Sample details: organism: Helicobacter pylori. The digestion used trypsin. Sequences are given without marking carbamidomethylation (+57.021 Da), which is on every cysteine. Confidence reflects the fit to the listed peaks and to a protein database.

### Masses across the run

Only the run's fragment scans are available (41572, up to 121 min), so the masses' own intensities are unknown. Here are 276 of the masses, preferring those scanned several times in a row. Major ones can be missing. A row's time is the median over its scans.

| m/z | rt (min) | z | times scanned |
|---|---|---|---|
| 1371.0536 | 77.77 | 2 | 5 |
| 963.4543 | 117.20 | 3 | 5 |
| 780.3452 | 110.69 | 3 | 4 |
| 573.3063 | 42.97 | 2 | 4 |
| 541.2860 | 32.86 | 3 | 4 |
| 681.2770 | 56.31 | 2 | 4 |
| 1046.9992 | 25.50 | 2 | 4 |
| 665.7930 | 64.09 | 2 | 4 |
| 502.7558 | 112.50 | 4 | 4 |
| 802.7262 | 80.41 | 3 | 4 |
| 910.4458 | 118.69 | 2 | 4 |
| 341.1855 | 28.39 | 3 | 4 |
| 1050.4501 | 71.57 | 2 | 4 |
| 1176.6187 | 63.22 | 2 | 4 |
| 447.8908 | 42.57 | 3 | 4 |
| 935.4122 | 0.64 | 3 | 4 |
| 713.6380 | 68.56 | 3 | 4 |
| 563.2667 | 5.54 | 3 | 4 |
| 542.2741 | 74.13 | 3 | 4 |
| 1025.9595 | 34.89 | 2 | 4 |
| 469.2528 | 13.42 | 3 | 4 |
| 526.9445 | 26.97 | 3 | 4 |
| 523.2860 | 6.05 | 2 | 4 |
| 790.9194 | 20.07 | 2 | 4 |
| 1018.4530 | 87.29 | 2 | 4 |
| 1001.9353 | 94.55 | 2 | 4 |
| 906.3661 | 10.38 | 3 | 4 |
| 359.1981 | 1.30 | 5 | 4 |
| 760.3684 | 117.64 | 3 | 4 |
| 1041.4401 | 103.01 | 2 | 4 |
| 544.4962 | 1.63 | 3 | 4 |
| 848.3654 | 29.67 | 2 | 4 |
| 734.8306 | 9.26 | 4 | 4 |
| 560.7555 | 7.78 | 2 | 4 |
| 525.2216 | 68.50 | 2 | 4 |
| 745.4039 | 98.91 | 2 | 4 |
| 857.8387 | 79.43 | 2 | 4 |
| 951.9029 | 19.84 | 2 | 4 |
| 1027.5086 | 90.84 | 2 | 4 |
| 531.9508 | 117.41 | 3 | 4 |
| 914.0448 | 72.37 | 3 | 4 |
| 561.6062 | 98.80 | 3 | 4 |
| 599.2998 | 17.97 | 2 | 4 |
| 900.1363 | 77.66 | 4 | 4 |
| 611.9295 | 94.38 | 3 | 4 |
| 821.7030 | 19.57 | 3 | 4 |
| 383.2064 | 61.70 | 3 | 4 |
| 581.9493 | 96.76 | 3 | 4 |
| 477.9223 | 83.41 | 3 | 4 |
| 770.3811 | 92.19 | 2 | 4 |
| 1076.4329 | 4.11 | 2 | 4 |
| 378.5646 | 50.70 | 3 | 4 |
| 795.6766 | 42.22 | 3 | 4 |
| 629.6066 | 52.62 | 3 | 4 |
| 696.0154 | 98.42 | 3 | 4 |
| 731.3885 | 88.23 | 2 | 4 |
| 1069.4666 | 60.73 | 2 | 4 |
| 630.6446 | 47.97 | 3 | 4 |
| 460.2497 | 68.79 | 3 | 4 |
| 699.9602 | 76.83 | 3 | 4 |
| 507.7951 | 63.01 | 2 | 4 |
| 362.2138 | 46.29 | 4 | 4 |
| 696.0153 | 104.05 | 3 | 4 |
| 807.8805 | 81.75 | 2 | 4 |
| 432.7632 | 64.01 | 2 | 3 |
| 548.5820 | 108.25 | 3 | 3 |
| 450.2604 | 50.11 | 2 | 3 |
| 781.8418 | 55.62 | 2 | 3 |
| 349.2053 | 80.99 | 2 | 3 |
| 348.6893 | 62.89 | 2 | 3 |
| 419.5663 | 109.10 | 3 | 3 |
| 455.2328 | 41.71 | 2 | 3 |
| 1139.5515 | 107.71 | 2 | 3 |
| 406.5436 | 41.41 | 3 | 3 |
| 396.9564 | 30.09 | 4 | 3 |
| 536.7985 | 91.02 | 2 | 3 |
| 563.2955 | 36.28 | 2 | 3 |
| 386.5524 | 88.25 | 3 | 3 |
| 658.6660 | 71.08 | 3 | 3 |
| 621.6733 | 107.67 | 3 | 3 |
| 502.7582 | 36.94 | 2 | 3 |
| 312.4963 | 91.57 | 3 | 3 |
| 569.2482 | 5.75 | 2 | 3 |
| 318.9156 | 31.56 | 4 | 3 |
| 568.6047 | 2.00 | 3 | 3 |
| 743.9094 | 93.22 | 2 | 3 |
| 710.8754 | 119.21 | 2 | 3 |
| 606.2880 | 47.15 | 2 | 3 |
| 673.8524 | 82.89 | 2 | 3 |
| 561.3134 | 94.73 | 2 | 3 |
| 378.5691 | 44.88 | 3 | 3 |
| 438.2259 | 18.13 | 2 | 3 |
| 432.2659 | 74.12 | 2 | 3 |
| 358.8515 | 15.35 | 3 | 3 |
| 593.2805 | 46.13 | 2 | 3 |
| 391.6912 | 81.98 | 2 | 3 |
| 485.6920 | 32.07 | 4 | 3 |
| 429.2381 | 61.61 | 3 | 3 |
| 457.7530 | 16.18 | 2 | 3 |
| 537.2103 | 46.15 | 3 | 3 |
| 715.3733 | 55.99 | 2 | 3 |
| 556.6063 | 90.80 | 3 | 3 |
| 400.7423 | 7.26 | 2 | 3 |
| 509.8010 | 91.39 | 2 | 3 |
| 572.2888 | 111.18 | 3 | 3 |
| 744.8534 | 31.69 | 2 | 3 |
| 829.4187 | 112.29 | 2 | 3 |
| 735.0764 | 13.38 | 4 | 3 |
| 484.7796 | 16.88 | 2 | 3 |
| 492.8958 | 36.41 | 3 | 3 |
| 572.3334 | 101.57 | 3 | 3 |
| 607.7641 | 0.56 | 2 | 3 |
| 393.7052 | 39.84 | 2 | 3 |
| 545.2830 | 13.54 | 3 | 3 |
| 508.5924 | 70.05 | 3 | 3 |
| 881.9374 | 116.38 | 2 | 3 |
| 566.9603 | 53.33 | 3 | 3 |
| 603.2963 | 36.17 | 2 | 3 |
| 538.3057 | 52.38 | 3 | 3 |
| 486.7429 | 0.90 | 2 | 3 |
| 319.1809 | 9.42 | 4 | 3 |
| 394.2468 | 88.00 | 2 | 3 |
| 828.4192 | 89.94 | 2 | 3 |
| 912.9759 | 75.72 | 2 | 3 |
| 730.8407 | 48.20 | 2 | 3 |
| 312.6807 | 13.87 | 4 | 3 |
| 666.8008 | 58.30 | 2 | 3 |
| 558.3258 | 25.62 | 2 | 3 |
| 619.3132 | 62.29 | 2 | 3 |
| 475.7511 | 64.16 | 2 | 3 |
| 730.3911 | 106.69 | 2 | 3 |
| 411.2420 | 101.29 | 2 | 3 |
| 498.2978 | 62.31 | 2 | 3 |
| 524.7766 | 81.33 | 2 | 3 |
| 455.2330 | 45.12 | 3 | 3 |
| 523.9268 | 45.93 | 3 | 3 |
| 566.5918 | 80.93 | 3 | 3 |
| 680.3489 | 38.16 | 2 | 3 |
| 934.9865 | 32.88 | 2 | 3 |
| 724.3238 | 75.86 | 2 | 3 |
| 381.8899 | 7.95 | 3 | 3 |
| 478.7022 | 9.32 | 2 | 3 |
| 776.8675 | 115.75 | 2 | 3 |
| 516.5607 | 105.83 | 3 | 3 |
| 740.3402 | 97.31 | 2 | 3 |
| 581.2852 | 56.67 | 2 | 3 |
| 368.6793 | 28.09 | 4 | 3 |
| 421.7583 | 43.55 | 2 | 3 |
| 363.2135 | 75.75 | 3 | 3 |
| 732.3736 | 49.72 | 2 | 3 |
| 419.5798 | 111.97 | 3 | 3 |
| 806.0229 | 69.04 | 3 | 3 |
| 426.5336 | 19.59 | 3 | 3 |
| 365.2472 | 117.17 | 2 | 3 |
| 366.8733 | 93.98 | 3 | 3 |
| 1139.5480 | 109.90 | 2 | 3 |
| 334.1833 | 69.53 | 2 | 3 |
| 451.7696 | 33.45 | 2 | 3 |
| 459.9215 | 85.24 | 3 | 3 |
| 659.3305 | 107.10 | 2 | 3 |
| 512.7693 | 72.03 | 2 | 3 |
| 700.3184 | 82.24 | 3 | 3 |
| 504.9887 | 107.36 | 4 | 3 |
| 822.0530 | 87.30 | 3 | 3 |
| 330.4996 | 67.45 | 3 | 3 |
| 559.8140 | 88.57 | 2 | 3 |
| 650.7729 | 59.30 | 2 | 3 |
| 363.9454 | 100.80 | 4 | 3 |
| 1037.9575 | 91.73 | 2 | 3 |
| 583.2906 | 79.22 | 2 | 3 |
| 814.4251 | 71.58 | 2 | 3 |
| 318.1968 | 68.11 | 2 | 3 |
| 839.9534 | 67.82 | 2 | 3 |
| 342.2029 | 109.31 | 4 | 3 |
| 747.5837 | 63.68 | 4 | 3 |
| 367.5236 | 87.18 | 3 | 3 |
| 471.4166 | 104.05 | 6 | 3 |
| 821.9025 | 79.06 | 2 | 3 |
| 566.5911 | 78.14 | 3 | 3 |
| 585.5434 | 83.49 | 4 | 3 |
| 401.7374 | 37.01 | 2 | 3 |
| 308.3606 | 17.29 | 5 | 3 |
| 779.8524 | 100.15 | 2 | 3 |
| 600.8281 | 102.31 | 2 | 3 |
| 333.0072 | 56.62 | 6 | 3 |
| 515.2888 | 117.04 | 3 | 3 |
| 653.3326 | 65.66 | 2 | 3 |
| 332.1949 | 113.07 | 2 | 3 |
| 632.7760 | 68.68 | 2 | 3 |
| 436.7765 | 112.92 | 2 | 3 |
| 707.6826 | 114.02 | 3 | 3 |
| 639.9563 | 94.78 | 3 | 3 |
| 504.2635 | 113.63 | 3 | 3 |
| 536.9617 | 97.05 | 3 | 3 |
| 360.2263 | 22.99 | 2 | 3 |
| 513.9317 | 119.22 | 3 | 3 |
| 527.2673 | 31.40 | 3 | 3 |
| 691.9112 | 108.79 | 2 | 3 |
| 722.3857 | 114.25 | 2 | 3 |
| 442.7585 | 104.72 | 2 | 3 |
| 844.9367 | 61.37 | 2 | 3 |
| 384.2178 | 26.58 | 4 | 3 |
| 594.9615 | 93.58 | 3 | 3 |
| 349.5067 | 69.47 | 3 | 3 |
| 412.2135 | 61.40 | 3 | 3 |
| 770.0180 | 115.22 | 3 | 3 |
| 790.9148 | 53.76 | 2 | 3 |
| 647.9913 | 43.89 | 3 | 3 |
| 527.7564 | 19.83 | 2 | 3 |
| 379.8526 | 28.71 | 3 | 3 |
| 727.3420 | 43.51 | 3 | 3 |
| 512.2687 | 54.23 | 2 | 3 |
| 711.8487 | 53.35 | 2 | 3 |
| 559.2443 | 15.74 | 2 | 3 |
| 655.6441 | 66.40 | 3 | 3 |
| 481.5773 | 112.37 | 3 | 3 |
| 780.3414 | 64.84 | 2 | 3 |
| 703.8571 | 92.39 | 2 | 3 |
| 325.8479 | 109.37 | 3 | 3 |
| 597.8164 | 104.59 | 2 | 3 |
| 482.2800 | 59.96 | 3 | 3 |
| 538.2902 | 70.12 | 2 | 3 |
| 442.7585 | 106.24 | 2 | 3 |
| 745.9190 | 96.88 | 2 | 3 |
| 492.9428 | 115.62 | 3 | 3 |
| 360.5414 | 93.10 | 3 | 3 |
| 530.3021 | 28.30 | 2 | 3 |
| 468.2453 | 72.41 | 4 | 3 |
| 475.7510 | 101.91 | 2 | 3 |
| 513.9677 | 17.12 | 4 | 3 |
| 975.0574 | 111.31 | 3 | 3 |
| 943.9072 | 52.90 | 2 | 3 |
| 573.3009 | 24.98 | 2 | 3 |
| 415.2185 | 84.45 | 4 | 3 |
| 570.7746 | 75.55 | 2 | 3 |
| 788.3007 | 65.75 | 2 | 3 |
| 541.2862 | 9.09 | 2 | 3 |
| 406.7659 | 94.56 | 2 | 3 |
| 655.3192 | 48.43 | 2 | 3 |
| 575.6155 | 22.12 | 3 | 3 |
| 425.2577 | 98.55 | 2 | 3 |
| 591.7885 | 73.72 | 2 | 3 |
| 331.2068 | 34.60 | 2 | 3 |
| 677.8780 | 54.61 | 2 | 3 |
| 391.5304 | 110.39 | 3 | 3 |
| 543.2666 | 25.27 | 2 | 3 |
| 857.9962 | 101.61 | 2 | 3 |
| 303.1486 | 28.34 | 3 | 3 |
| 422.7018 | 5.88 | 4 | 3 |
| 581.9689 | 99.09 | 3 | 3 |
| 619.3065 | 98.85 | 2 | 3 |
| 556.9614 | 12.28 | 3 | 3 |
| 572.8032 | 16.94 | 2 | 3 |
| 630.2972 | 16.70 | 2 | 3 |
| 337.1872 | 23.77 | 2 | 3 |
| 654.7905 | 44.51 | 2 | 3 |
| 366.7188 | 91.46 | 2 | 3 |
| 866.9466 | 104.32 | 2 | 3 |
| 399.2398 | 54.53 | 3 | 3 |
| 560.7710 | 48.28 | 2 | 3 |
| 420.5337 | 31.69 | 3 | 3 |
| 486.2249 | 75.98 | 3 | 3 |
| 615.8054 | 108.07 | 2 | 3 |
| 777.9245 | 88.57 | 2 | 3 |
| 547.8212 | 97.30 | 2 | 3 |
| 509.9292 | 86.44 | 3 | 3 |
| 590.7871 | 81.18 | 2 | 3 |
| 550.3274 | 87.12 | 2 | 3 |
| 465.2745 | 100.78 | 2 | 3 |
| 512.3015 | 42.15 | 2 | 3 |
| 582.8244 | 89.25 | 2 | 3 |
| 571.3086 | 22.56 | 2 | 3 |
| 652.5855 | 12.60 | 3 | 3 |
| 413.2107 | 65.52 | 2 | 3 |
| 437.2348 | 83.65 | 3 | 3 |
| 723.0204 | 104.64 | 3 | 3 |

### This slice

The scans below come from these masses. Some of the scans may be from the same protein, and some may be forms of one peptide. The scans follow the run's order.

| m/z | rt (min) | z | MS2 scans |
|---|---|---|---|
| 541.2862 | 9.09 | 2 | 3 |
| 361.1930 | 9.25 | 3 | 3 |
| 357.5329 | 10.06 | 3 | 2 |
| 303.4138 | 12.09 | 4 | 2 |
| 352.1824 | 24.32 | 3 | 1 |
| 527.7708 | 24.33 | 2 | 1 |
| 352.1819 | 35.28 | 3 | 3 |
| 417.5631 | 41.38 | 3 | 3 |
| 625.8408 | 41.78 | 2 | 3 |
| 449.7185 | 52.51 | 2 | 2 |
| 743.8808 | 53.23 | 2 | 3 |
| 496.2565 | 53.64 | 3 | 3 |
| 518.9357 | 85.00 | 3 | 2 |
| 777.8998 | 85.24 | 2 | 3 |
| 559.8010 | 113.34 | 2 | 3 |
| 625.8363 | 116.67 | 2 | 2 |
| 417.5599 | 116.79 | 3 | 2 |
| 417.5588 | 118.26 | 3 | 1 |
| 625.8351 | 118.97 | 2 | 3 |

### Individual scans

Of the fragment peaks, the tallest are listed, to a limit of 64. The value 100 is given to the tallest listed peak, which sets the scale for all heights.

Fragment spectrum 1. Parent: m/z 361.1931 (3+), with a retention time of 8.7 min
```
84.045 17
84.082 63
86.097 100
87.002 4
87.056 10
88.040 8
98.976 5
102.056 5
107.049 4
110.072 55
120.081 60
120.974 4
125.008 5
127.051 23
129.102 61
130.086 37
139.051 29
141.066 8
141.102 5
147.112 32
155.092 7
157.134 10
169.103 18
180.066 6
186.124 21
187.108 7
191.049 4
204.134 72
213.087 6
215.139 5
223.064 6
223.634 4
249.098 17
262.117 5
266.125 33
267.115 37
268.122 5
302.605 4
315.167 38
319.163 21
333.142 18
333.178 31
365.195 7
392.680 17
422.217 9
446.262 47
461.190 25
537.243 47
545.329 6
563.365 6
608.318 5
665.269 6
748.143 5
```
Candidate peptides:
1. HQVGDVLEGK (confident, 98%)
Ions assigned: Imm-E-H2O = 84.045, Imm-K-NH3 = 84.082, Imm-L/I = 86.097, Imm-D = 88.040, Imm-E = 102.056, Imm-H = 110.072, y1-H2O = 129.102, y1-NH3 = 130.086, y1 = 147.112, y2-H2O = 186.124, y2-NH3 = 187.108, y2 = 204.134, y4(2+) = 223.634, b2-NH3 = 249.098, b2 = 266.125, y3-H2O = 315.167, y3 = 333.178, b3 = 365.195, b4 = 422.217, y4 = 446.262, b5 = 537.243, y5 = 545.329

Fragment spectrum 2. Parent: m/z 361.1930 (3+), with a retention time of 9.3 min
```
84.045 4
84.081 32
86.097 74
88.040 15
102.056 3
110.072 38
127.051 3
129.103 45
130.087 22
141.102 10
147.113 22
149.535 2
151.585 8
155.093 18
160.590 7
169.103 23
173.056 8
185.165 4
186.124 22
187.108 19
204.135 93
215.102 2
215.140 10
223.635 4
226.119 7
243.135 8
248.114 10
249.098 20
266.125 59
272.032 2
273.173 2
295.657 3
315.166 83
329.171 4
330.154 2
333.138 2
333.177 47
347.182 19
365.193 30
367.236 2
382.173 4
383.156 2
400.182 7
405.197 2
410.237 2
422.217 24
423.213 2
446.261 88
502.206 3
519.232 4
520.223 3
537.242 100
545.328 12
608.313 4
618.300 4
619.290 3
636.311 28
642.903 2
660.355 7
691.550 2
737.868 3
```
The same precursor as scan 1. The peaks in common include scan 1's b4, b5, y1, y2, y3, y4, y4(2+) and y5.
Candidate peptides:
1. HQVGDVLEGK (confident, 99%)
Ions assigned: Imm-E-H2O = 84.045, Imm-K-NH3 = 84.081, Imm-L/I = 86.097, Imm-D = 88.040, Imm-E = 102.056, Imm-H = 110.072, y1-H2O = 129.103, y1-NH3 = 130.087, y1 = 147.113, internal GD = 173.056, y2-H2O = 186.124, y2-NH3 = 187.108, y2 = 204.135, internal DV = 215.102, internal LE-CO = 215.140, y4(2+) = 223.635, internal LE = 243.135, b2-H2O = 248.114, b2-NH3 = 249.098, b2 = 266.125, y3-H2O = 315.166, y3 = 333.177, b3-H2O = 347.182, b3 = 365.193, internal QVGD = 400.182, b4 = 422.217, y4 = 446.261, b5-H2O = 519.232, b5 = 537.242, y5 = 545.328, a6 = 608.313, b6-H2O = 618.300, b6-NH3 = 619.290, b6 = 636.311, y6 = 660.355

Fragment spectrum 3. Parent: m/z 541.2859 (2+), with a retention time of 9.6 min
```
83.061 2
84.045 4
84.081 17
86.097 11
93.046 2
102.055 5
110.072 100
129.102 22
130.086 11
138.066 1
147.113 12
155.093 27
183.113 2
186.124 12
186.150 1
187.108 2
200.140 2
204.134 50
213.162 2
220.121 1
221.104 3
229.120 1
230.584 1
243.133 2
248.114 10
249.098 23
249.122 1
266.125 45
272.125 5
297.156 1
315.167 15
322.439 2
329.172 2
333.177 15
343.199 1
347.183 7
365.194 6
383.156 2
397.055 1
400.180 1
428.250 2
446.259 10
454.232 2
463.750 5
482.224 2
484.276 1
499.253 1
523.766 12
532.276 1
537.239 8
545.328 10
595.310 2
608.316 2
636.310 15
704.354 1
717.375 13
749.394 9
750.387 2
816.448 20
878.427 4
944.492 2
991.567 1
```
The same neutral mass as scan 2, in a different charge state and at about the same time. Shared peaks include that scan's b3, b5, b6, y1, y2, y3, y4 and y5.
Candidate peptides:
1. HQVGDVLEGK (confident, 99%)
Ions assigned: Imm-E-H2O = 84.045, Imm-K-NH3 = 84.081, Imm-L/I = 86.097, Imm-E = 102.055, Imm-H = 110.072, y1-H2O = 129.102, y1-NH3 = 130.086, y1 = 147.113, y2-H2O = 186.124, y2-NH3 = 187.108, y2 = 204.134, internal LE = 243.133, b2-H2O = 248.114, b2-NH3 = 249.098, b2 = 266.125, internal VGD = 272.125, y3-H2O = 315.167, y3 = 333.177, b3-H2O = 347.183, b3 = 365.194, internal QVGD = 400.180, y4-H2O = 428.250, y4 = 446.259, y9-H2O(2+) = 463.750, parent-H2O(2+) = 532.276, b5 = 537.239, y5 = 545.328, a6 = 608.316, b6 = 636.310, y7 = 717.375, b7 = 749.394, y8 = 816.448, b8 = 878.427, y9 = 944.492

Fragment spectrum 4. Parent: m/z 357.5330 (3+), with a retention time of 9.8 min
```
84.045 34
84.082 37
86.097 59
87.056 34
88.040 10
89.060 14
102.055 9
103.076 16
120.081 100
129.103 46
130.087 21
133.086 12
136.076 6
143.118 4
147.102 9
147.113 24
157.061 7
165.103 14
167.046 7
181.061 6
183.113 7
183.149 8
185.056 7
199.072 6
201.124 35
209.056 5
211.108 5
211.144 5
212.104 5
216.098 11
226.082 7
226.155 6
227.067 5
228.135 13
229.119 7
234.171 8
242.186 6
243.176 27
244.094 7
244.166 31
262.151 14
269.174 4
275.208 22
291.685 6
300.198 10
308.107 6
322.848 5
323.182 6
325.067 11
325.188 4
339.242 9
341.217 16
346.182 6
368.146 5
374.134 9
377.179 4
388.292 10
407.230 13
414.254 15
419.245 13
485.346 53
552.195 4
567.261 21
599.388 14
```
Candidate peptides:
1. NEDLNPLKK (confident, 99%)
Ions assigned: Imm-E-H2O = 84.045, Imm-K-NH3 = 84.082, Imm-L/I = 86.097, a1 = 87.056, Imm-D = 88.040, Imm-E = 102.055, y1-H2O = 129.103, y1-NH3 = 130.087, y1 = 147.113, a2 = 216.098, b2-H2O = 226.082, b2-NH3 = 227.067, y4(2+) = 243.176, b2 = 244.094, y2 = 275.208, y5-NH3(2+) = 291.685, y5(2+) = 300.198, internal LNP = 325.188, internal PLK = 339.242, y3 = 388.292, y7(2+) = 414.254, y4 = 485.346, y5 = 599.388

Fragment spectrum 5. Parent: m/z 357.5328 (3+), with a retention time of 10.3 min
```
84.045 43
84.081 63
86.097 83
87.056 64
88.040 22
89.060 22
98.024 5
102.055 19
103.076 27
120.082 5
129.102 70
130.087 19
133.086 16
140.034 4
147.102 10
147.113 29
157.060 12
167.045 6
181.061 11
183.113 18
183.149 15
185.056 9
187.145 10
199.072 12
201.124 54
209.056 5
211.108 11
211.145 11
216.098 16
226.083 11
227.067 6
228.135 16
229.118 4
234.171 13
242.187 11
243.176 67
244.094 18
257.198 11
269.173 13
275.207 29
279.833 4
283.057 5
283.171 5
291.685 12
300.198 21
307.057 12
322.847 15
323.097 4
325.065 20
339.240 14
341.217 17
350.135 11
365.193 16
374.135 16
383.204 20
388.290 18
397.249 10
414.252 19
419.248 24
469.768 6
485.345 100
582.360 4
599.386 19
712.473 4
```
Same precursor as scan 4. The peaks in common include scan 4's y1, y2, y3, y4, y4(2+), y5, y5(2+) and y7(2+).
Candidate peptides:
1. NEDLNPLKK (confident, 99%)
Ions assigned: Imm-E-H2O = 84.045, Imm-K-NH3 = 84.081, Imm-L/I = 86.097, a1 = 87.056, Imm-D = 88.040, Imm-E = 102.055, y1-H2O = 129.102, y1-NH3 = 130.087, y1 = 147.113, internal PL-CO = 183.149, internal DL-CO = 201.124, internal PL = 211.145, a2 = 216.098, b2-H2O = 226.083, b2-NH3 = 227.067, internal LN = 228.135, internal DL = 229.118, internal LK = 242.187, y4(2+) = 243.176, b2 = 244.094, y2-H2O = 257.198, y2 = 275.207, y5-NH3(2+) = 291.685, y5(2+) = 300.198, internal PLK = 339.240, y3 = 388.290, y7(2+) = 414.252, y8-H2O(2+) = 469.768, y4 = 485.345, y5-NH3 = 582.360, y5 = 599.386, y6 = 712.473

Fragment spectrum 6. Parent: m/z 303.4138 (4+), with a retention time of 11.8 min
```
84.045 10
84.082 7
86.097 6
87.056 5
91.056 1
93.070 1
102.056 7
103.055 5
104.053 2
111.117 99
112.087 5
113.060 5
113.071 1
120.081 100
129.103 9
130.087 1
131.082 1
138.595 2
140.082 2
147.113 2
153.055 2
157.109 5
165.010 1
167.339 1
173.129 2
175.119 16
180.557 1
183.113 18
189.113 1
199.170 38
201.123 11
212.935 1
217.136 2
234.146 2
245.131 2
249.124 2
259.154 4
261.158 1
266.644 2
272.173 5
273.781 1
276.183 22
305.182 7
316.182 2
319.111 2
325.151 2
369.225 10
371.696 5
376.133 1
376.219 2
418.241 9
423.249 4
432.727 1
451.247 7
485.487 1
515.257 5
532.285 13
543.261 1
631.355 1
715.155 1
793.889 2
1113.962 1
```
Candidate peptides:
1. RFFEVNDKR (confident, 99%)
Ions assigned: Imm-E-H2O = 84.045, Imm-K-NH3 = 84.082, Imm-N = 87.056, Imm-E = 102.056, Imm-R-NH3 = 112.087, Imm-F = 120.081, y1-H2O = 157.109, y1 = 175.119, y4(2+) = 266.644, a2 = 276.183, y5(2+) = 316.182, y6-H2O(2+) = 371.696, y3 = 418.241, a3 = 423.249, b3 = 451.247, y4-NH3 = 515.257, y4 = 532.285, y5 = 631.355

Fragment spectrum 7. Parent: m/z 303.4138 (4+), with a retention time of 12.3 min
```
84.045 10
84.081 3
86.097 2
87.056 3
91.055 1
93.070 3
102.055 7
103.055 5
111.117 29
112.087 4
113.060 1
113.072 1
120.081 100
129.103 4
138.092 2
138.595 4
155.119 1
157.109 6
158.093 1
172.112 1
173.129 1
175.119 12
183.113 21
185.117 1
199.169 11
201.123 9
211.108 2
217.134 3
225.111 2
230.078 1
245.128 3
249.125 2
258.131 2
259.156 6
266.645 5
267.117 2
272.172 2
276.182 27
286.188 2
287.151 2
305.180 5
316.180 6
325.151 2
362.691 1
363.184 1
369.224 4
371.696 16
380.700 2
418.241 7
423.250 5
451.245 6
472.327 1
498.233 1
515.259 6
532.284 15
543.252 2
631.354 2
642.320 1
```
Same precursor as scan 6. Recurring here: scan 6's b3, y1, y3, y4, y4(2+), y5 and y5(2+).
Candidate peptides:
1. RFFEVNDKR (confident, 99%)
Ions assigned: Imm-E-H2O = 84.045, Imm-K-NH3 = 84.081, Imm-N = 87.056, Imm-E = 102.055, Imm-R-NH3 = 112.087, Imm-F = 120.081, y1-H2O = 157.109, y1-NH3 = 158.093, y1 = 175.119, internal ND = 230.078, y4-NH3(2+) = 258.131, y4(2+) = 266.645, a2 = 276.182, y2-NH3 = 286.188, b2-NH3 = 287.151, y5(2+) = 316.180, y6-H2O(2+) = 371.696, y6(2+) = 380.700, y3 = 418.241, a3 = 423.250, b3 = 451.245, y4-NH3 = 515.259, y4 = 532.284, y5 = 631.354

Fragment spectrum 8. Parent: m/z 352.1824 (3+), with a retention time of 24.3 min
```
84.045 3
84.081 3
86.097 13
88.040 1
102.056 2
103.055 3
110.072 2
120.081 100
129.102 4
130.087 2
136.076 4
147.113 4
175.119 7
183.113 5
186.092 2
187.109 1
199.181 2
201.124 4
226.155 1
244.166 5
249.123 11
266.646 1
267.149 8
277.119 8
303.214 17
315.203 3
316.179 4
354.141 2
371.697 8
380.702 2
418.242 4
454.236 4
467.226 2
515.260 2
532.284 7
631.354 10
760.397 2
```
Relative to scan 6, this peptide measures about 156.10 Da lighter. Recurring here: scan 6's y1, y3, y4, y4(2+), y5 and y5(2+).
Candidate peptides:
1. FFEVNDKR (confident, 99%)
Ions assigned: Imm-E-H2O = 84.045, Imm-K-NH3 = 84.081, Imm-D = 88.040, Imm-E = 102.056, Imm-F = 120.081, y1 = 175.119, internal FE-CO = 249.123, y4(2+) = 266.646, a2 = 267.149, internal FE = 277.119, y2 = 303.214, y5(2+) = 316.179, y6-H2O(2+) = 371.697, y6(2+) = 380.702, y3 = 418.242, y7(2+) = 454.236, y4-NH3 = 515.260, y4 = 532.284, y5 = 631.354, y6 = 760.397

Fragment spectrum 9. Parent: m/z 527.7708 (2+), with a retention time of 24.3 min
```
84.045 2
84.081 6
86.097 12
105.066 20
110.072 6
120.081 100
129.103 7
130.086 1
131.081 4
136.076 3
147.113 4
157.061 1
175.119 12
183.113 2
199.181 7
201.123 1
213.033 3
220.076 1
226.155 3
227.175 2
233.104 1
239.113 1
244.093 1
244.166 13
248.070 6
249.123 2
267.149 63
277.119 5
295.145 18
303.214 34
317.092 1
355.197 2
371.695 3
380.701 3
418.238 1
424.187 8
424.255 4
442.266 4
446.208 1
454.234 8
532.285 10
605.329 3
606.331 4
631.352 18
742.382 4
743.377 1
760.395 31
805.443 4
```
The same neutral mass as scan 8, in a different charge state and at about the same time. Recurring here: that scan's y1, y2, y3, y4, y5, y6, y6(2+) and y7(2+).
Candidate peptides:
1. FFEVNDKR (confident, 99%)
Ions assigned: Imm-E-H2O = 84.045, Imm-K-NH3 = 84.081, Imm-F = 120.081, y1 = 175.119, internal FE-CO = 249.123, a2 = 267.149, internal FE = 277.119, b2 = 295.145, y2 = 303.214, y6-H2O(2+) = 371.695, y6(2+) = 380.701, y3 = 418.238, b3 = 424.187, y7(2+) = 454.234, y4 = 532.285, y5 = 631.352, y6-H2O = 742.382, y6 = 760.395

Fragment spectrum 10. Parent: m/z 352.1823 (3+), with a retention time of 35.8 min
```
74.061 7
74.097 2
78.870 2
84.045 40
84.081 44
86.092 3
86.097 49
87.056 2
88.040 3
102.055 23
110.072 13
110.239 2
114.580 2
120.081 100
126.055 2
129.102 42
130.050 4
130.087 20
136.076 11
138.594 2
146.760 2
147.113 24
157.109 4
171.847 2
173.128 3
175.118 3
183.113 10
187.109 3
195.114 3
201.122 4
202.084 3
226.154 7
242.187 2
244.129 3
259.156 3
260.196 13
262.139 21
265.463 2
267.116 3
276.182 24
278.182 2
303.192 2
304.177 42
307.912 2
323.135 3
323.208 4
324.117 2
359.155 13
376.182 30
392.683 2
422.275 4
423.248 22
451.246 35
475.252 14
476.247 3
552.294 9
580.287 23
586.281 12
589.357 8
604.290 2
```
Compared with scan 6, this peptide measures about 156.10 Da lighter. The peaks in common include that scan's b3. Shifted by that mass: scan 6's y3 to 262.139 (y2 here), y4 to 376.182 (y3 here), y5 to 475.252 (y4 here).
Candidate peptides:
1. RFFEVNDK (confident, 99%)
Ions assigned: y1(2+) = 74.061, Imm-E-H2O = 84.045, Imm-K-NH3 = 84.081, Imm-N = 87.056, Imm-D = 88.040, Imm-E = 102.055, Imm-F = 120.081, y1-H2O = 129.102, y1-NH3 = 130.087, y1 = 147.113, y2-H2O = 244.129, y2 = 262.139, a2 = 276.182, b2 = 304.177, y3-NH3 = 359.155, y3 = 376.182, a3 = 423.248, b3 = 451.246, y4 = 475.252, a4 = 552.294, b4 = 580.287, y5-H2O = 586.281, y5 = 604.290

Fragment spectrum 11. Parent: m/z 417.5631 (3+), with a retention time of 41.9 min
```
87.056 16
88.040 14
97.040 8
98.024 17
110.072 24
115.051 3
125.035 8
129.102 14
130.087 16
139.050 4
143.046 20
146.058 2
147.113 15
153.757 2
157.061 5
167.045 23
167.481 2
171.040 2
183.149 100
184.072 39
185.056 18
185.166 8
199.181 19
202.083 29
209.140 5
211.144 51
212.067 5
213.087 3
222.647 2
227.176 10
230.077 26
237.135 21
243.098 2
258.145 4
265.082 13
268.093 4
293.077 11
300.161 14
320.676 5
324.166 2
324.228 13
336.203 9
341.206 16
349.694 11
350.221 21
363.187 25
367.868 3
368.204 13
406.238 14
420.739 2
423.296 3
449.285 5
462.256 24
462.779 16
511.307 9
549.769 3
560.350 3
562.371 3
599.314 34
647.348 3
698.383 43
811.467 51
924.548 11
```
Candidate peptides:
1. NDPIIVHVSEK (confident, 99%)
Ions assigned: a1 = 87.056, Imm-D = 88.040, Imm-H = 110.072, y1-H2O = 129.102, y1-NH3 = 130.087, y1 = 147.113, internal PI-CO = 183.149, internal II-CO = 199.181, a2 = 202.083, internal VH-CO = 209.140, internal PI = 211.144, b2-H2O = 212.067, internal DP = 213.087, internal II = 227.176, b2 = 230.077, internal VH = 237.135, y2-H2O = 258.145, y5(2+) = 300.161, internal HVS = 324.166, internal PII = 324.228, internal VHV = 336.203, y9(3+) = 341.206, y6(2+) = 349.694, internal IVH = 350.221, y3 = 363.187, y7(2+) = 406.238, internal PIIV = 423.296, internal IVHV = 449.285, y4 = 462.256, y8(2+) = 462.779, y9(2+) = 511.307, y5 = 599.314, y6 = 698.383, y7 = 811.467, y8 = 924.548

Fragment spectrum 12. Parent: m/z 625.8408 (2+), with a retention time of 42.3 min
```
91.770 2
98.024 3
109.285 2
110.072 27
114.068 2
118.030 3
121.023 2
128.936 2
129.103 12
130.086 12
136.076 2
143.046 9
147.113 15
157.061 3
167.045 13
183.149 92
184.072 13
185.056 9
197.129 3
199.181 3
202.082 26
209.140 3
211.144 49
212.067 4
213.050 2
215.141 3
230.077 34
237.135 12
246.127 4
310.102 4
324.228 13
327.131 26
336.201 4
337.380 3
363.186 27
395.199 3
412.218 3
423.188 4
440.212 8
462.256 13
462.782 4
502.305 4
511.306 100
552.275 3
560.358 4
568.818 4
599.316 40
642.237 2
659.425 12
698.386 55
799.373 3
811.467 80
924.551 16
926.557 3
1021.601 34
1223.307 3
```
Same neutral mass as scan 11, at another charge and at about the same time. The peaks in common include scan 11's y3, y4, y5, y6, y7, y8, y8(2+) and y9(2+).
Candidate peptides:
1. NDPIIVHVSEK (confident, 99%)
Ions assigned: Imm-H = 110.072, y1-H2O = 129.103, y1-NH3 = 130.086, y1 = 147.113, internal PI-CO = 183.149, a2 = 202.082, internal VH-CO = 209.140, internal PI = 211.144, b2-H2O = 212.067, b2-NH3 = 213.050, b2 = 230.077, internal VH = 237.135, b3-NH3 = 310.102, internal PII = 324.228, b3 = 327.131, internal VHV = 336.201, y3 = 363.186, a4 = 412.218, b4-NH3 = 423.188, b4 = 440.212, y4 = 462.256, y8(2+) = 462.782, y9-H2O(2+) = 502.305, y9(2+) = 511.306, internal PIIVH = 560.358, y10(2+) = 568.818, y5 = 599.316, internal PIIVHV = 659.425, y6 = 698.386, y7 = 811.467, y8 = 924.551, y9 = 1021.601

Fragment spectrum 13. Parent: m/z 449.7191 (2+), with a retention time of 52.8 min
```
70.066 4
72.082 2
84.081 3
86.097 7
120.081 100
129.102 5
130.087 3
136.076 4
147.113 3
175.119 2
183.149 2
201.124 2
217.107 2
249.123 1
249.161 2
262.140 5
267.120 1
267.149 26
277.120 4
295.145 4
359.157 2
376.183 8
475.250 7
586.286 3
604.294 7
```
Against scan 10, this peptide measures about 156.10 Da lighter. The peaks in common include scan 10's y1, y2, y3, y4 and y5. Moved by the same mass: that scan's b3 to 295.145 (b2 here).
Candidate peptides:
1. FFEVNDK (confident, 99%)
Ions assigned: Imm-V = 72.082, Imm-K-NH3 = 84.081, Imm-F = 120.081, y1-H2O = 129.102, y1-NH3 = 130.087, y1 = 147.113, internal FE-CO = 249.123, y2 = 262.140, a2 = 267.149, internal FE = 277.120, b2 = 295.145, y3-NH3 = 359.157, y3 = 376.183, y4 = 475.250, y5-H2O = 586.286, y5 = 604.294

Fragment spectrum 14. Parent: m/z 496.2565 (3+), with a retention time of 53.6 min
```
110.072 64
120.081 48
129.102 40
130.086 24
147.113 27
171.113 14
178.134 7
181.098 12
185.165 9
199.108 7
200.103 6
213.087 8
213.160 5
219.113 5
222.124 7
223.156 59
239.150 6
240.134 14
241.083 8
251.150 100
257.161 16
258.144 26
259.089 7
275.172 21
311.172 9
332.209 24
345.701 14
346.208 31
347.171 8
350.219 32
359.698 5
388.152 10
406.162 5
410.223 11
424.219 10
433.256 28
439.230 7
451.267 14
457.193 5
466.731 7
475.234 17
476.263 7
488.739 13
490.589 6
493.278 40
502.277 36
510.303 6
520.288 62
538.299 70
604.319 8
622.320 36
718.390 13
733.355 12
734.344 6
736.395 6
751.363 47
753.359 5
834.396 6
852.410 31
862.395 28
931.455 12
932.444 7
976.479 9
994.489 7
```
Candidate peptides:
1. HLVTSPTEEFAQK (confident, 99%)
Ions assigned: Imm-H = 110.072, Imm-F = 120.081, y1-H2O = 129.102, y1-NH3 = 130.086, y1 = 147.113, internal PT-CO = 171.113, internal PT-H2O = 181.098, internal LV-CO = 185.165, internal PT = 199.108, internal AQ = 200.103, internal LV = 213.160, internal FA = 219.113, a2 = 223.156, b2 = 251.150, y2-H2O = 257.161, y2-NH3 = 258.144, y2 = 275.172, b3-H2O = 332.209, y3 = 346.208, internal FAQ = 347.171, b3 = 350.219, b7-H2O(2+) = 359.698, internal EEF-H2O = 388.152, internal EEF = 406.162, b8-H2O(2+) = 424.219, b4-H2O = 433.256, b4 = 451.267, internal PTEE = 457.193, y8(2+) = 475.234, b9-H2O(2+) = 488.739, y4 = 493.278, a5 = 510.303, b5-H2O = 520.288, b5 = 538.299, y5 = 622.320, b7-H2O = 718.390, y6-H2O = 733.355, b7 = 736.395, y6 = 751.363, y7-H2O = 834.396, y7 = 852.410, y8-H2O = 931.455, y8-NH3 = 932.444, b9-H2O = 976.479, b9 = 994.489

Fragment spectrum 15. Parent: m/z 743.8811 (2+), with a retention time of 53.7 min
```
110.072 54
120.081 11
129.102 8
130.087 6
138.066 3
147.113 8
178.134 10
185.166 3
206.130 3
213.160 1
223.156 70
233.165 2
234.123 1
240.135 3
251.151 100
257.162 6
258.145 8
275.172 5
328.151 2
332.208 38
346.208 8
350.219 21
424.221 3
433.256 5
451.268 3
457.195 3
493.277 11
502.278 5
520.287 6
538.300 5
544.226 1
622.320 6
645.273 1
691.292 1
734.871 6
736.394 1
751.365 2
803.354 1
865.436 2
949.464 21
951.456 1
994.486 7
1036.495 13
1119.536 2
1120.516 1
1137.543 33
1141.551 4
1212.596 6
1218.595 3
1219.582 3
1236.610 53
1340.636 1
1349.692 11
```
Same neutral mass as scan 14, in a different charge state and at about the same time. Shared peaks include that scan's b7, b9, y1, y2, y3, y4, y5 and y6.
Candidate peptides:
1. HLVTSPTEEFAQK (confident, 99%)
Ions assigned: Imm-H = 110.072, Imm-F = 120.081, y1-H2O = 129.102, y1-NH3 = 130.087, y1 = 147.113, internal LV-CO = 185.166, internal LV = 213.160, a2 = 223.156, b2 = 251.151, y2-H2O = 257.162, y2-NH3 = 258.145, y2 = 275.172, internal PTE = 328.151, b3-H2O = 332.208, y3 = 346.208, b3 = 350.219, b8-H2O(2+) = 424.221, b4-H2O = 433.256, b4 = 451.268, internal PTEE = 457.195, y4 = 493.277, b5-H2O = 520.287, b5 = 538.300, y5 = 622.320, parent-H2O(2+) = 734.871, b7 = 736.394, y6 = 751.365, b8 = 865.436, y8 = 949.464, b9 = 994.486, y9 = 1036.495, y10-H2O = 1119.536, y10-NH3 = 1120.516, y10 = 1137.543, b10 = 1141.551, b11 = 1212.596, y11-H2O = 1218.595, y11-NH3 = 1219.582, y11 = 1236.610, b12 = 1340.636, y12 = 1349.692

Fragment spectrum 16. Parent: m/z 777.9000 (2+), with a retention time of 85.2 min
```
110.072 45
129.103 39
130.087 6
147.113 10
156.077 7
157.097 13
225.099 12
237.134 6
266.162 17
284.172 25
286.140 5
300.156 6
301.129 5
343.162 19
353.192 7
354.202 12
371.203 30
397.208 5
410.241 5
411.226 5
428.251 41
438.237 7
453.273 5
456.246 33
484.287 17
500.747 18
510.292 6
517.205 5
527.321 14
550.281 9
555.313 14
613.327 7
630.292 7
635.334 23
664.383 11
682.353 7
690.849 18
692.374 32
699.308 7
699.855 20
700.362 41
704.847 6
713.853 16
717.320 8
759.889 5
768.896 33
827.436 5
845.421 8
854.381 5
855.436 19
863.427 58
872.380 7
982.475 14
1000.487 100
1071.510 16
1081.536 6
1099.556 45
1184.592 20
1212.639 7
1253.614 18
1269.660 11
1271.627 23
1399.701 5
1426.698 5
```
Candidate peptides:
1. GVEGLVHYSEISHK (confident, 99%)
Ions assigned: Imm-H = 110.072, a2 = 129.103, y1-NH3 = 130.087, y1 = 147.113, b2 = 157.097, internal SH = 225.099, internal VH = 237.134, y2-H2O = 266.162, y2 = 284.172, b3 = 286.140, internal EGL = 300.156, internal HY = 301.129, b4 = 343.162, y3-H2O = 353.192, y3 = 371.203, a5 = 428.251, b5-H2O = 438.237, b5 = 456.246, y4 = 484.287, y8(2+) = 500.747, internal HYSE = 517.205, a6 = 527.321, y9(2+) = 550.281, b6 = 555.313, y5 = 613.327, y11(2+) = 635.334, a7 = 664.383, y6-H2O = 682.353, y12-H2O(2+) = 690.849, b7 = 692.374, y12(2+) = 699.855, y6 = 700.362, b13(2+) = 704.847, parent-H2O(2+) = 768.896, y7-H2O = 845.421, b8 = 855.436, y7 = 863.427, y8-H2O = 982.475, y8 = 1000.487, b10 = 1071.510, y9-H2O = 1081.536, y9 = 1099.556, b11 = 1184.592, y10 = 1212.639, b12-H2O = 1253.614, y11 = 1269.660, b12 = 1271.627

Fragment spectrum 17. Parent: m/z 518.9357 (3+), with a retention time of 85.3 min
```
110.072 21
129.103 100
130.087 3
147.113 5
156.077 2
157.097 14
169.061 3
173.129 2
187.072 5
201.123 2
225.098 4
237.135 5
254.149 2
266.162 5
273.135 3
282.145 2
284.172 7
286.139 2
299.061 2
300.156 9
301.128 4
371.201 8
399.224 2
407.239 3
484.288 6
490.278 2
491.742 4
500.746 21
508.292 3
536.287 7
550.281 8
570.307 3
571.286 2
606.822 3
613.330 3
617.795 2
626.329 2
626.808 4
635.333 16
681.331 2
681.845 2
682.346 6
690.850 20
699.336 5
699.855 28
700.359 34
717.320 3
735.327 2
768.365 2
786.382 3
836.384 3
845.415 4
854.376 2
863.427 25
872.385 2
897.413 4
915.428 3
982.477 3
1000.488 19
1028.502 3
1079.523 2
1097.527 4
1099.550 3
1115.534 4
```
Same neutral mass as scan 16, in a different charge state and at about the same time. Recurring here: scan 16's y6, y7, y8, y8(2+), y9, y9(2+), y11(2+) and y12(2+).
Candidate peptides:
1. GVEGLVHYSEISHK (confident, 99%)
Ions assigned: Imm-H = 110.072, a2 = 129.103, y1-NH3 = 130.087, y1 = 147.113, b2 = 157.097, internal EG-H2O = 169.061, internal IS-CO = 173.129, internal EG = 187.072, internal IS = 201.123, internal SH = 225.098, internal VH = 237.135, y2-H2O = 266.162, internal HY-CO = 273.135, internal EGL-H2O = 282.145, y2 = 284.172, b3 = 286.139, internal EGL = 300.156, internal HY = 301.128, y3 = 371.201, internal VEGL = 399.224, internal GLVH = 407.239, y4 = 484.288, y8-H2O(2+) = 491.742, y8(2+) = 500.746, y9(2+) = 550.281, y10(2+) = 606.822, y5 = 613.330, y11-H2O(2+) = 626.329, y11(2+) = 635.333, y6-H2O = 682.346, y12-H2O(2+) = 690.850, y12(2+) = 699.855, y6 = 700.359, y7-H2O = 845.415, y7 = 863.427, y8-H2O = 982.477, y8 = 1000.488, y9 = 1099.550

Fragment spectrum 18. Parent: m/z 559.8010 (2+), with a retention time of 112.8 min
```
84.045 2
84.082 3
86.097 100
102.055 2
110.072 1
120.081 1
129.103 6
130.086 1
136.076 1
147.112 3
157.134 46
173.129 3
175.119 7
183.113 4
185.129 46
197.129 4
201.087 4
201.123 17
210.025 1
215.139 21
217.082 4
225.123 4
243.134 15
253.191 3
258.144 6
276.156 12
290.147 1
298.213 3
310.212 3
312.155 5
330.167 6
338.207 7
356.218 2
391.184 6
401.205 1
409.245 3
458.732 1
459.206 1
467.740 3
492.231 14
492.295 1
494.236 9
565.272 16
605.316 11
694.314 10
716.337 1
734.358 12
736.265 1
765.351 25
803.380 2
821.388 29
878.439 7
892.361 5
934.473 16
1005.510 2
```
Candidate peptides:
1. LALSEITDEK (confident, 99%)
Ions assigned: Imm-E-H2O = 84.045, Imm-K-NH3 = 84.082, Imm-L/I = 86.097, Imm-E = 102.055, y1-H2O = 129.103, y1-NH3 = 130.086, y1 = 147.112, a2 = 157.134, internal LS-CO = 173.129, internal LS-H2O = 183.113, b2 = 185.129, internal IT-H2O = 197.129, internal LS = 201.123, internal IT = 215.139, internal SE = 217.082, y2-H2O = 258.144, y2 = 276.156, b3 = 298.213, internal LSE-H2O = 312.155, internal LSE = 330.167, y3 = 391.184, internal ALSE = 401.205, y8-H2O(2+) = 458.732, internal EITD = 459.206, y8(2+) = 467.740, y4 = 492.231, y5 = 605.316, y6 = 734.358, y7-H2O = 803.380, y7 = 821.388, y8 = 934.473, y9 = 1005.510
Likely interfering peptide: ELIAEAGFDR/2 at m/z 560.79, with y1 = 175.119, b2 = 243.134, y2 = 290.147, b3 = 356.218, y4 = 494.236, y5 = 565.272, y6 = 694.314, y7 = 765.351, y8 = 878.439

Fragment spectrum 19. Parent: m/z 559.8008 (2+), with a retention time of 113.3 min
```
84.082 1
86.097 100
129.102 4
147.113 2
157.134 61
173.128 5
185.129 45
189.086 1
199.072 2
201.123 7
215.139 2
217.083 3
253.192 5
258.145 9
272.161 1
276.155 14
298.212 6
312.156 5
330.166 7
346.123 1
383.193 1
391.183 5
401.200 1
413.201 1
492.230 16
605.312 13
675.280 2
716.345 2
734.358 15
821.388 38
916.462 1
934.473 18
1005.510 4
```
The same precursor as scan 18. Recurring here: that scan's y2, y3, y4, y5, y6, y7, y8 and y9.
Candidate peptides:
1. LALSEITDEK (confident, 99%)
Ions assigned: Imm-K-NH3 = 84.082, Imm-L/I = 86.097, y1-H2O = 129.102, y1 = 147.113, a2 = 157.134, internal LS-CO = 173.128, b2 = 185.129, internal SE-CO = 189.086, internal SE-H2O = 199.072, internal LS = 201.123, internal IT = 215.139, internal SE = 217.083, y2-H2O = 258.145, internal ALS = 272.161, y2 = 276.155, b3 = 298.212, internal LSE-H2O = 312.156, internal LSE = 330.166, internal TDE = 346.123, y3 = 391.183, internal ALSE = 401.200, y4 = 492.230, y5 = 605.312, y6-H2O = 716.345, y6 = 734.358, y7 = 821.388, y8-H2O = 916.462, y8 = 934.473, y9 = 1005.510

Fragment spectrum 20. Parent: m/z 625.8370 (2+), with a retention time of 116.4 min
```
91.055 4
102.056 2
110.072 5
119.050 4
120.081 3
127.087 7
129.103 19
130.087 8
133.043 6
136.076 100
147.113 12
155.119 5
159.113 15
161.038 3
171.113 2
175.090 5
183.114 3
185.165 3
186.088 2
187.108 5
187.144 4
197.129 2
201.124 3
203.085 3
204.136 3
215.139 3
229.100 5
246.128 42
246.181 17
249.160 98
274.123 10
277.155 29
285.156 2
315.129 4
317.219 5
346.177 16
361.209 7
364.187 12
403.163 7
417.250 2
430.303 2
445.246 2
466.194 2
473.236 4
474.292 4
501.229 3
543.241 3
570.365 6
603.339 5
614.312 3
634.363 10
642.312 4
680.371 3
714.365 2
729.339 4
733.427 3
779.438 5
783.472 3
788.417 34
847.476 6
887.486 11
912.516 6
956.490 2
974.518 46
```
Candidate peptides:
1. YLSVGQEIDVK (confident, 99%)
Ions assigned: Imm-E = 102.056, y1-H2O = 129.103, y1-NH3 = 130.087, Imm-Y = 136.076, y1 = 147.113, internal SV-CO = 159.113, internal LS-H2O = 183.114, internal GQ = 186.088, internal SV = 187.108, internal LS = 201.124, y2 = 246.181, a2 = 249.160, b2 = 277.155, internal VGQ = 285.156, internal GQE = 315.129, b3-H2O = 346.177, y3 = 361.209, b3 = 364.187, b4-H2O = 445.246, y4 = 474.292, y5 = 603.339, y6-NH3 = 714.365, y7 = 788.417, y8 = 887.486, y9 = 974.518
Likely interfering peptide: CLENVGM(+15.99)LGIK/2 at m/z 625.32, with b2 = 274.123, y3 = 317.219, b3 = 403.163, y4 = 430.303, y6 = 634.363, y7 = 733.427, y8 = 847.476

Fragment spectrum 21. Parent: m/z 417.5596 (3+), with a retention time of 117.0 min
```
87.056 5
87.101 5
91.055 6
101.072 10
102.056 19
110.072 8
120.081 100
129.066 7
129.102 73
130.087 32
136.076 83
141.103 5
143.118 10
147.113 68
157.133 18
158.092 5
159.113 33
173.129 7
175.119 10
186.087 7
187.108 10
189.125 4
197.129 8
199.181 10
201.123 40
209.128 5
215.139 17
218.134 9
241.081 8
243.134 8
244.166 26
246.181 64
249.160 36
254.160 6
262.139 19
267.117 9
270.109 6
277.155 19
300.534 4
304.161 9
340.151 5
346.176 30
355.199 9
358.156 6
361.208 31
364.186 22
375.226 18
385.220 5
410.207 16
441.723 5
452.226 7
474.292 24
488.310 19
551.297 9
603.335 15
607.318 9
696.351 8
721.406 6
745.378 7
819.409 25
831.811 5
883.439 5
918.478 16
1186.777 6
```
The same neutral mass as scan 20, at another charge. Shared peaks include scan 20's b2, b3, y1, y2, y3, y4 and y5.
Candidate peptides:
1. YLSVGQEIDVK (confident, 99%)
Ions assigned: Imm-Q = 101.072, Imm-E = 102.056, y1-H2O = 129.102, y1-NH3 = 130.087, Imm-Y = 136.076, y1 = 147.113, y2 = 246.181, a2 = 249.160, b2 = 277.155, b3-H2O = 346.176, y3 = 361.208, b3 = 364.186, y4 = 474.292, y5 = 603.335

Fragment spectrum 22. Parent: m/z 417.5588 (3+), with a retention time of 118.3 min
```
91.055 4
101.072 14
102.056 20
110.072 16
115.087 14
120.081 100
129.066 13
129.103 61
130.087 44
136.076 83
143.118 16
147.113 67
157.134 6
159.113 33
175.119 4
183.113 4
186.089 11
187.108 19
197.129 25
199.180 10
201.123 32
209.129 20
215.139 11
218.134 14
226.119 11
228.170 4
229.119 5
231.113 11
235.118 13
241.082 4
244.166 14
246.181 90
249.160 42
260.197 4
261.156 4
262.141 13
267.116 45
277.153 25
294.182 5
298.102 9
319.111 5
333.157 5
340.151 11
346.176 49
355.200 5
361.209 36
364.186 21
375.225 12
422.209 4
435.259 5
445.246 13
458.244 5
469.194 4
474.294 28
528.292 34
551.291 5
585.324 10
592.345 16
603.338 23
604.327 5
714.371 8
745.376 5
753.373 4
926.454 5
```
The same precursor as scan 21. The peaks in common include that scan's b2, b3, y1, y2, y3, y4 and y5.
Candidate peptides:
1. YLSVGQEIDVK (confident, 99%)
Ions assigned: Imm-Q = 101.072, Imm-E = 102.056, y1-H2O = 129.103, y1-NH3 = 130.087, Imm-Y = 136.076, y1 = 147.113, internal SV-CO = 159.113, internal LS-H2O = 183.113, internal GQ = 186.089, internal SV = 187.108, internal LS = 201.123, y2-H2O = 228.170, internal ID = 229.119, y2 = 246.181, a2 = 249.160, b2 = 277.153, b3-H2O = 346.176, y3 = 361.209, b3 = 364.186, b4-H2O = 445.246, y4 = 474.294, y5-H2O = 585.324, y5 = 603.338, y6-NH3 = 714.371

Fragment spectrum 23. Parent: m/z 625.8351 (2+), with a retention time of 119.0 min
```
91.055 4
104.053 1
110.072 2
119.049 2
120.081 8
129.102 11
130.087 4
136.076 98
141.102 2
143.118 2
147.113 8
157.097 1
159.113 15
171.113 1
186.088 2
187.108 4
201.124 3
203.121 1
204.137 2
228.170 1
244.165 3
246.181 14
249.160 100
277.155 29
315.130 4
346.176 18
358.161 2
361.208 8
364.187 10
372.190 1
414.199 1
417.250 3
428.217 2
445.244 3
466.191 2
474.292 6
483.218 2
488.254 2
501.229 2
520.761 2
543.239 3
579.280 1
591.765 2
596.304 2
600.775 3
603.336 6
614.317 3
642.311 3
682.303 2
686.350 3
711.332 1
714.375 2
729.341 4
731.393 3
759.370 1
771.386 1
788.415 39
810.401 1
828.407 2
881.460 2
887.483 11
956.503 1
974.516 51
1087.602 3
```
Same neutral mass as scan 22, in a different charge state. Shared peaks include scan 22's b2, b3, y1, y2, y3, y4 and y5.
Candidate peptides:
1. YLSVGQEIDVK (confident, 99%)
Ions assigned: y1-H2O = 129.102, y1-NH3 = 130.087, Imm-Y = 136.076, y1 = 147.113, internal VG = 157.097, internal SV-CO = 159.113, internal GQ = 186.088, internal SV = 187.108, internal LS = 201.124, y2-H2O = 228.170, y2 = 246.181, a2 = 249.160, b2 = 277.155, internal GQE = 315.130, b3-H2O = 346.176, internal EID = 358.161, y3 = 361.208, b3 = 364.187, internal SVGQ = 372.190, internal VGQE = 414.199, internal GQEI = 428.217, b4-H2O = 445.244, y4 = 474.292, y5 = 603.336, y6 = 731.393, b7-H2O = 759.370, y7-NH3 = 771.386, y7 = 788.415, y8 = 887.483, y9-H2O = 956.503, y9 = 974.516, y10 = 1087.602

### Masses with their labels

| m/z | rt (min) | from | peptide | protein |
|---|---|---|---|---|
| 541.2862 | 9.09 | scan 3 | HQVGDVLEGK | rpsA |
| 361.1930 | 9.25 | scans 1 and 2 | HQVGDVLEGK | rpsA |
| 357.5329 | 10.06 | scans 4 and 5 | NEDLNPLKK | rpsA |
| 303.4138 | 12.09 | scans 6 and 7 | RFFEVNDKR | rpsA |
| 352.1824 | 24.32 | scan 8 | FFEVNDKR | rpsA |
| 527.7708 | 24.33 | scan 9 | FFEVNDKR | rpsA |
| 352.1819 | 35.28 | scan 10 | RFFEVNDK | rpsA |
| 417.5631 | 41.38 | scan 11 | NDPIIVHVSEK | rpsA |
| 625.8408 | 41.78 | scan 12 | NDPIIVHVSEK | rpsA |
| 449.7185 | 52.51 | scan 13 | FFEVNDK | rpsA |
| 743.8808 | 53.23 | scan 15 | HLVTSPTEEFAQK | rpsA |
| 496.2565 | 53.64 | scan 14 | HLVTSPTEEFAQK | rpsA |
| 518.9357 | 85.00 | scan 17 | GVEGLVHYSEISHK | a variant or close relative of rpsA |
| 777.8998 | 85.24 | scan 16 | GVEGLVHYSEISHK | a variant or close relative of rpsA |
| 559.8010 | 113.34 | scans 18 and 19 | LALSEITDEK | a variant or close relative of rpsA |
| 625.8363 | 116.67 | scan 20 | YLSVGQEIDVK | rpsA |
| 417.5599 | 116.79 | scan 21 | YLSVGQEIDVK | rpsA |
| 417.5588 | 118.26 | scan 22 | YLSVGQEIDVK | rpsA |
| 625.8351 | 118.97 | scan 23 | YLSVGQEIDVK | rpsA |

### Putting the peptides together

- Scans 1, 2, 3, 4, 5, 6, 7, 8, 9, 10, 11, 12, 13, 14, 15, 16, 17, 18, 19, 20, 21, 22 and 23: 11 peptides of Small ribosomal subunit protein bS1 (rpsA, P56008) or of its close relatives.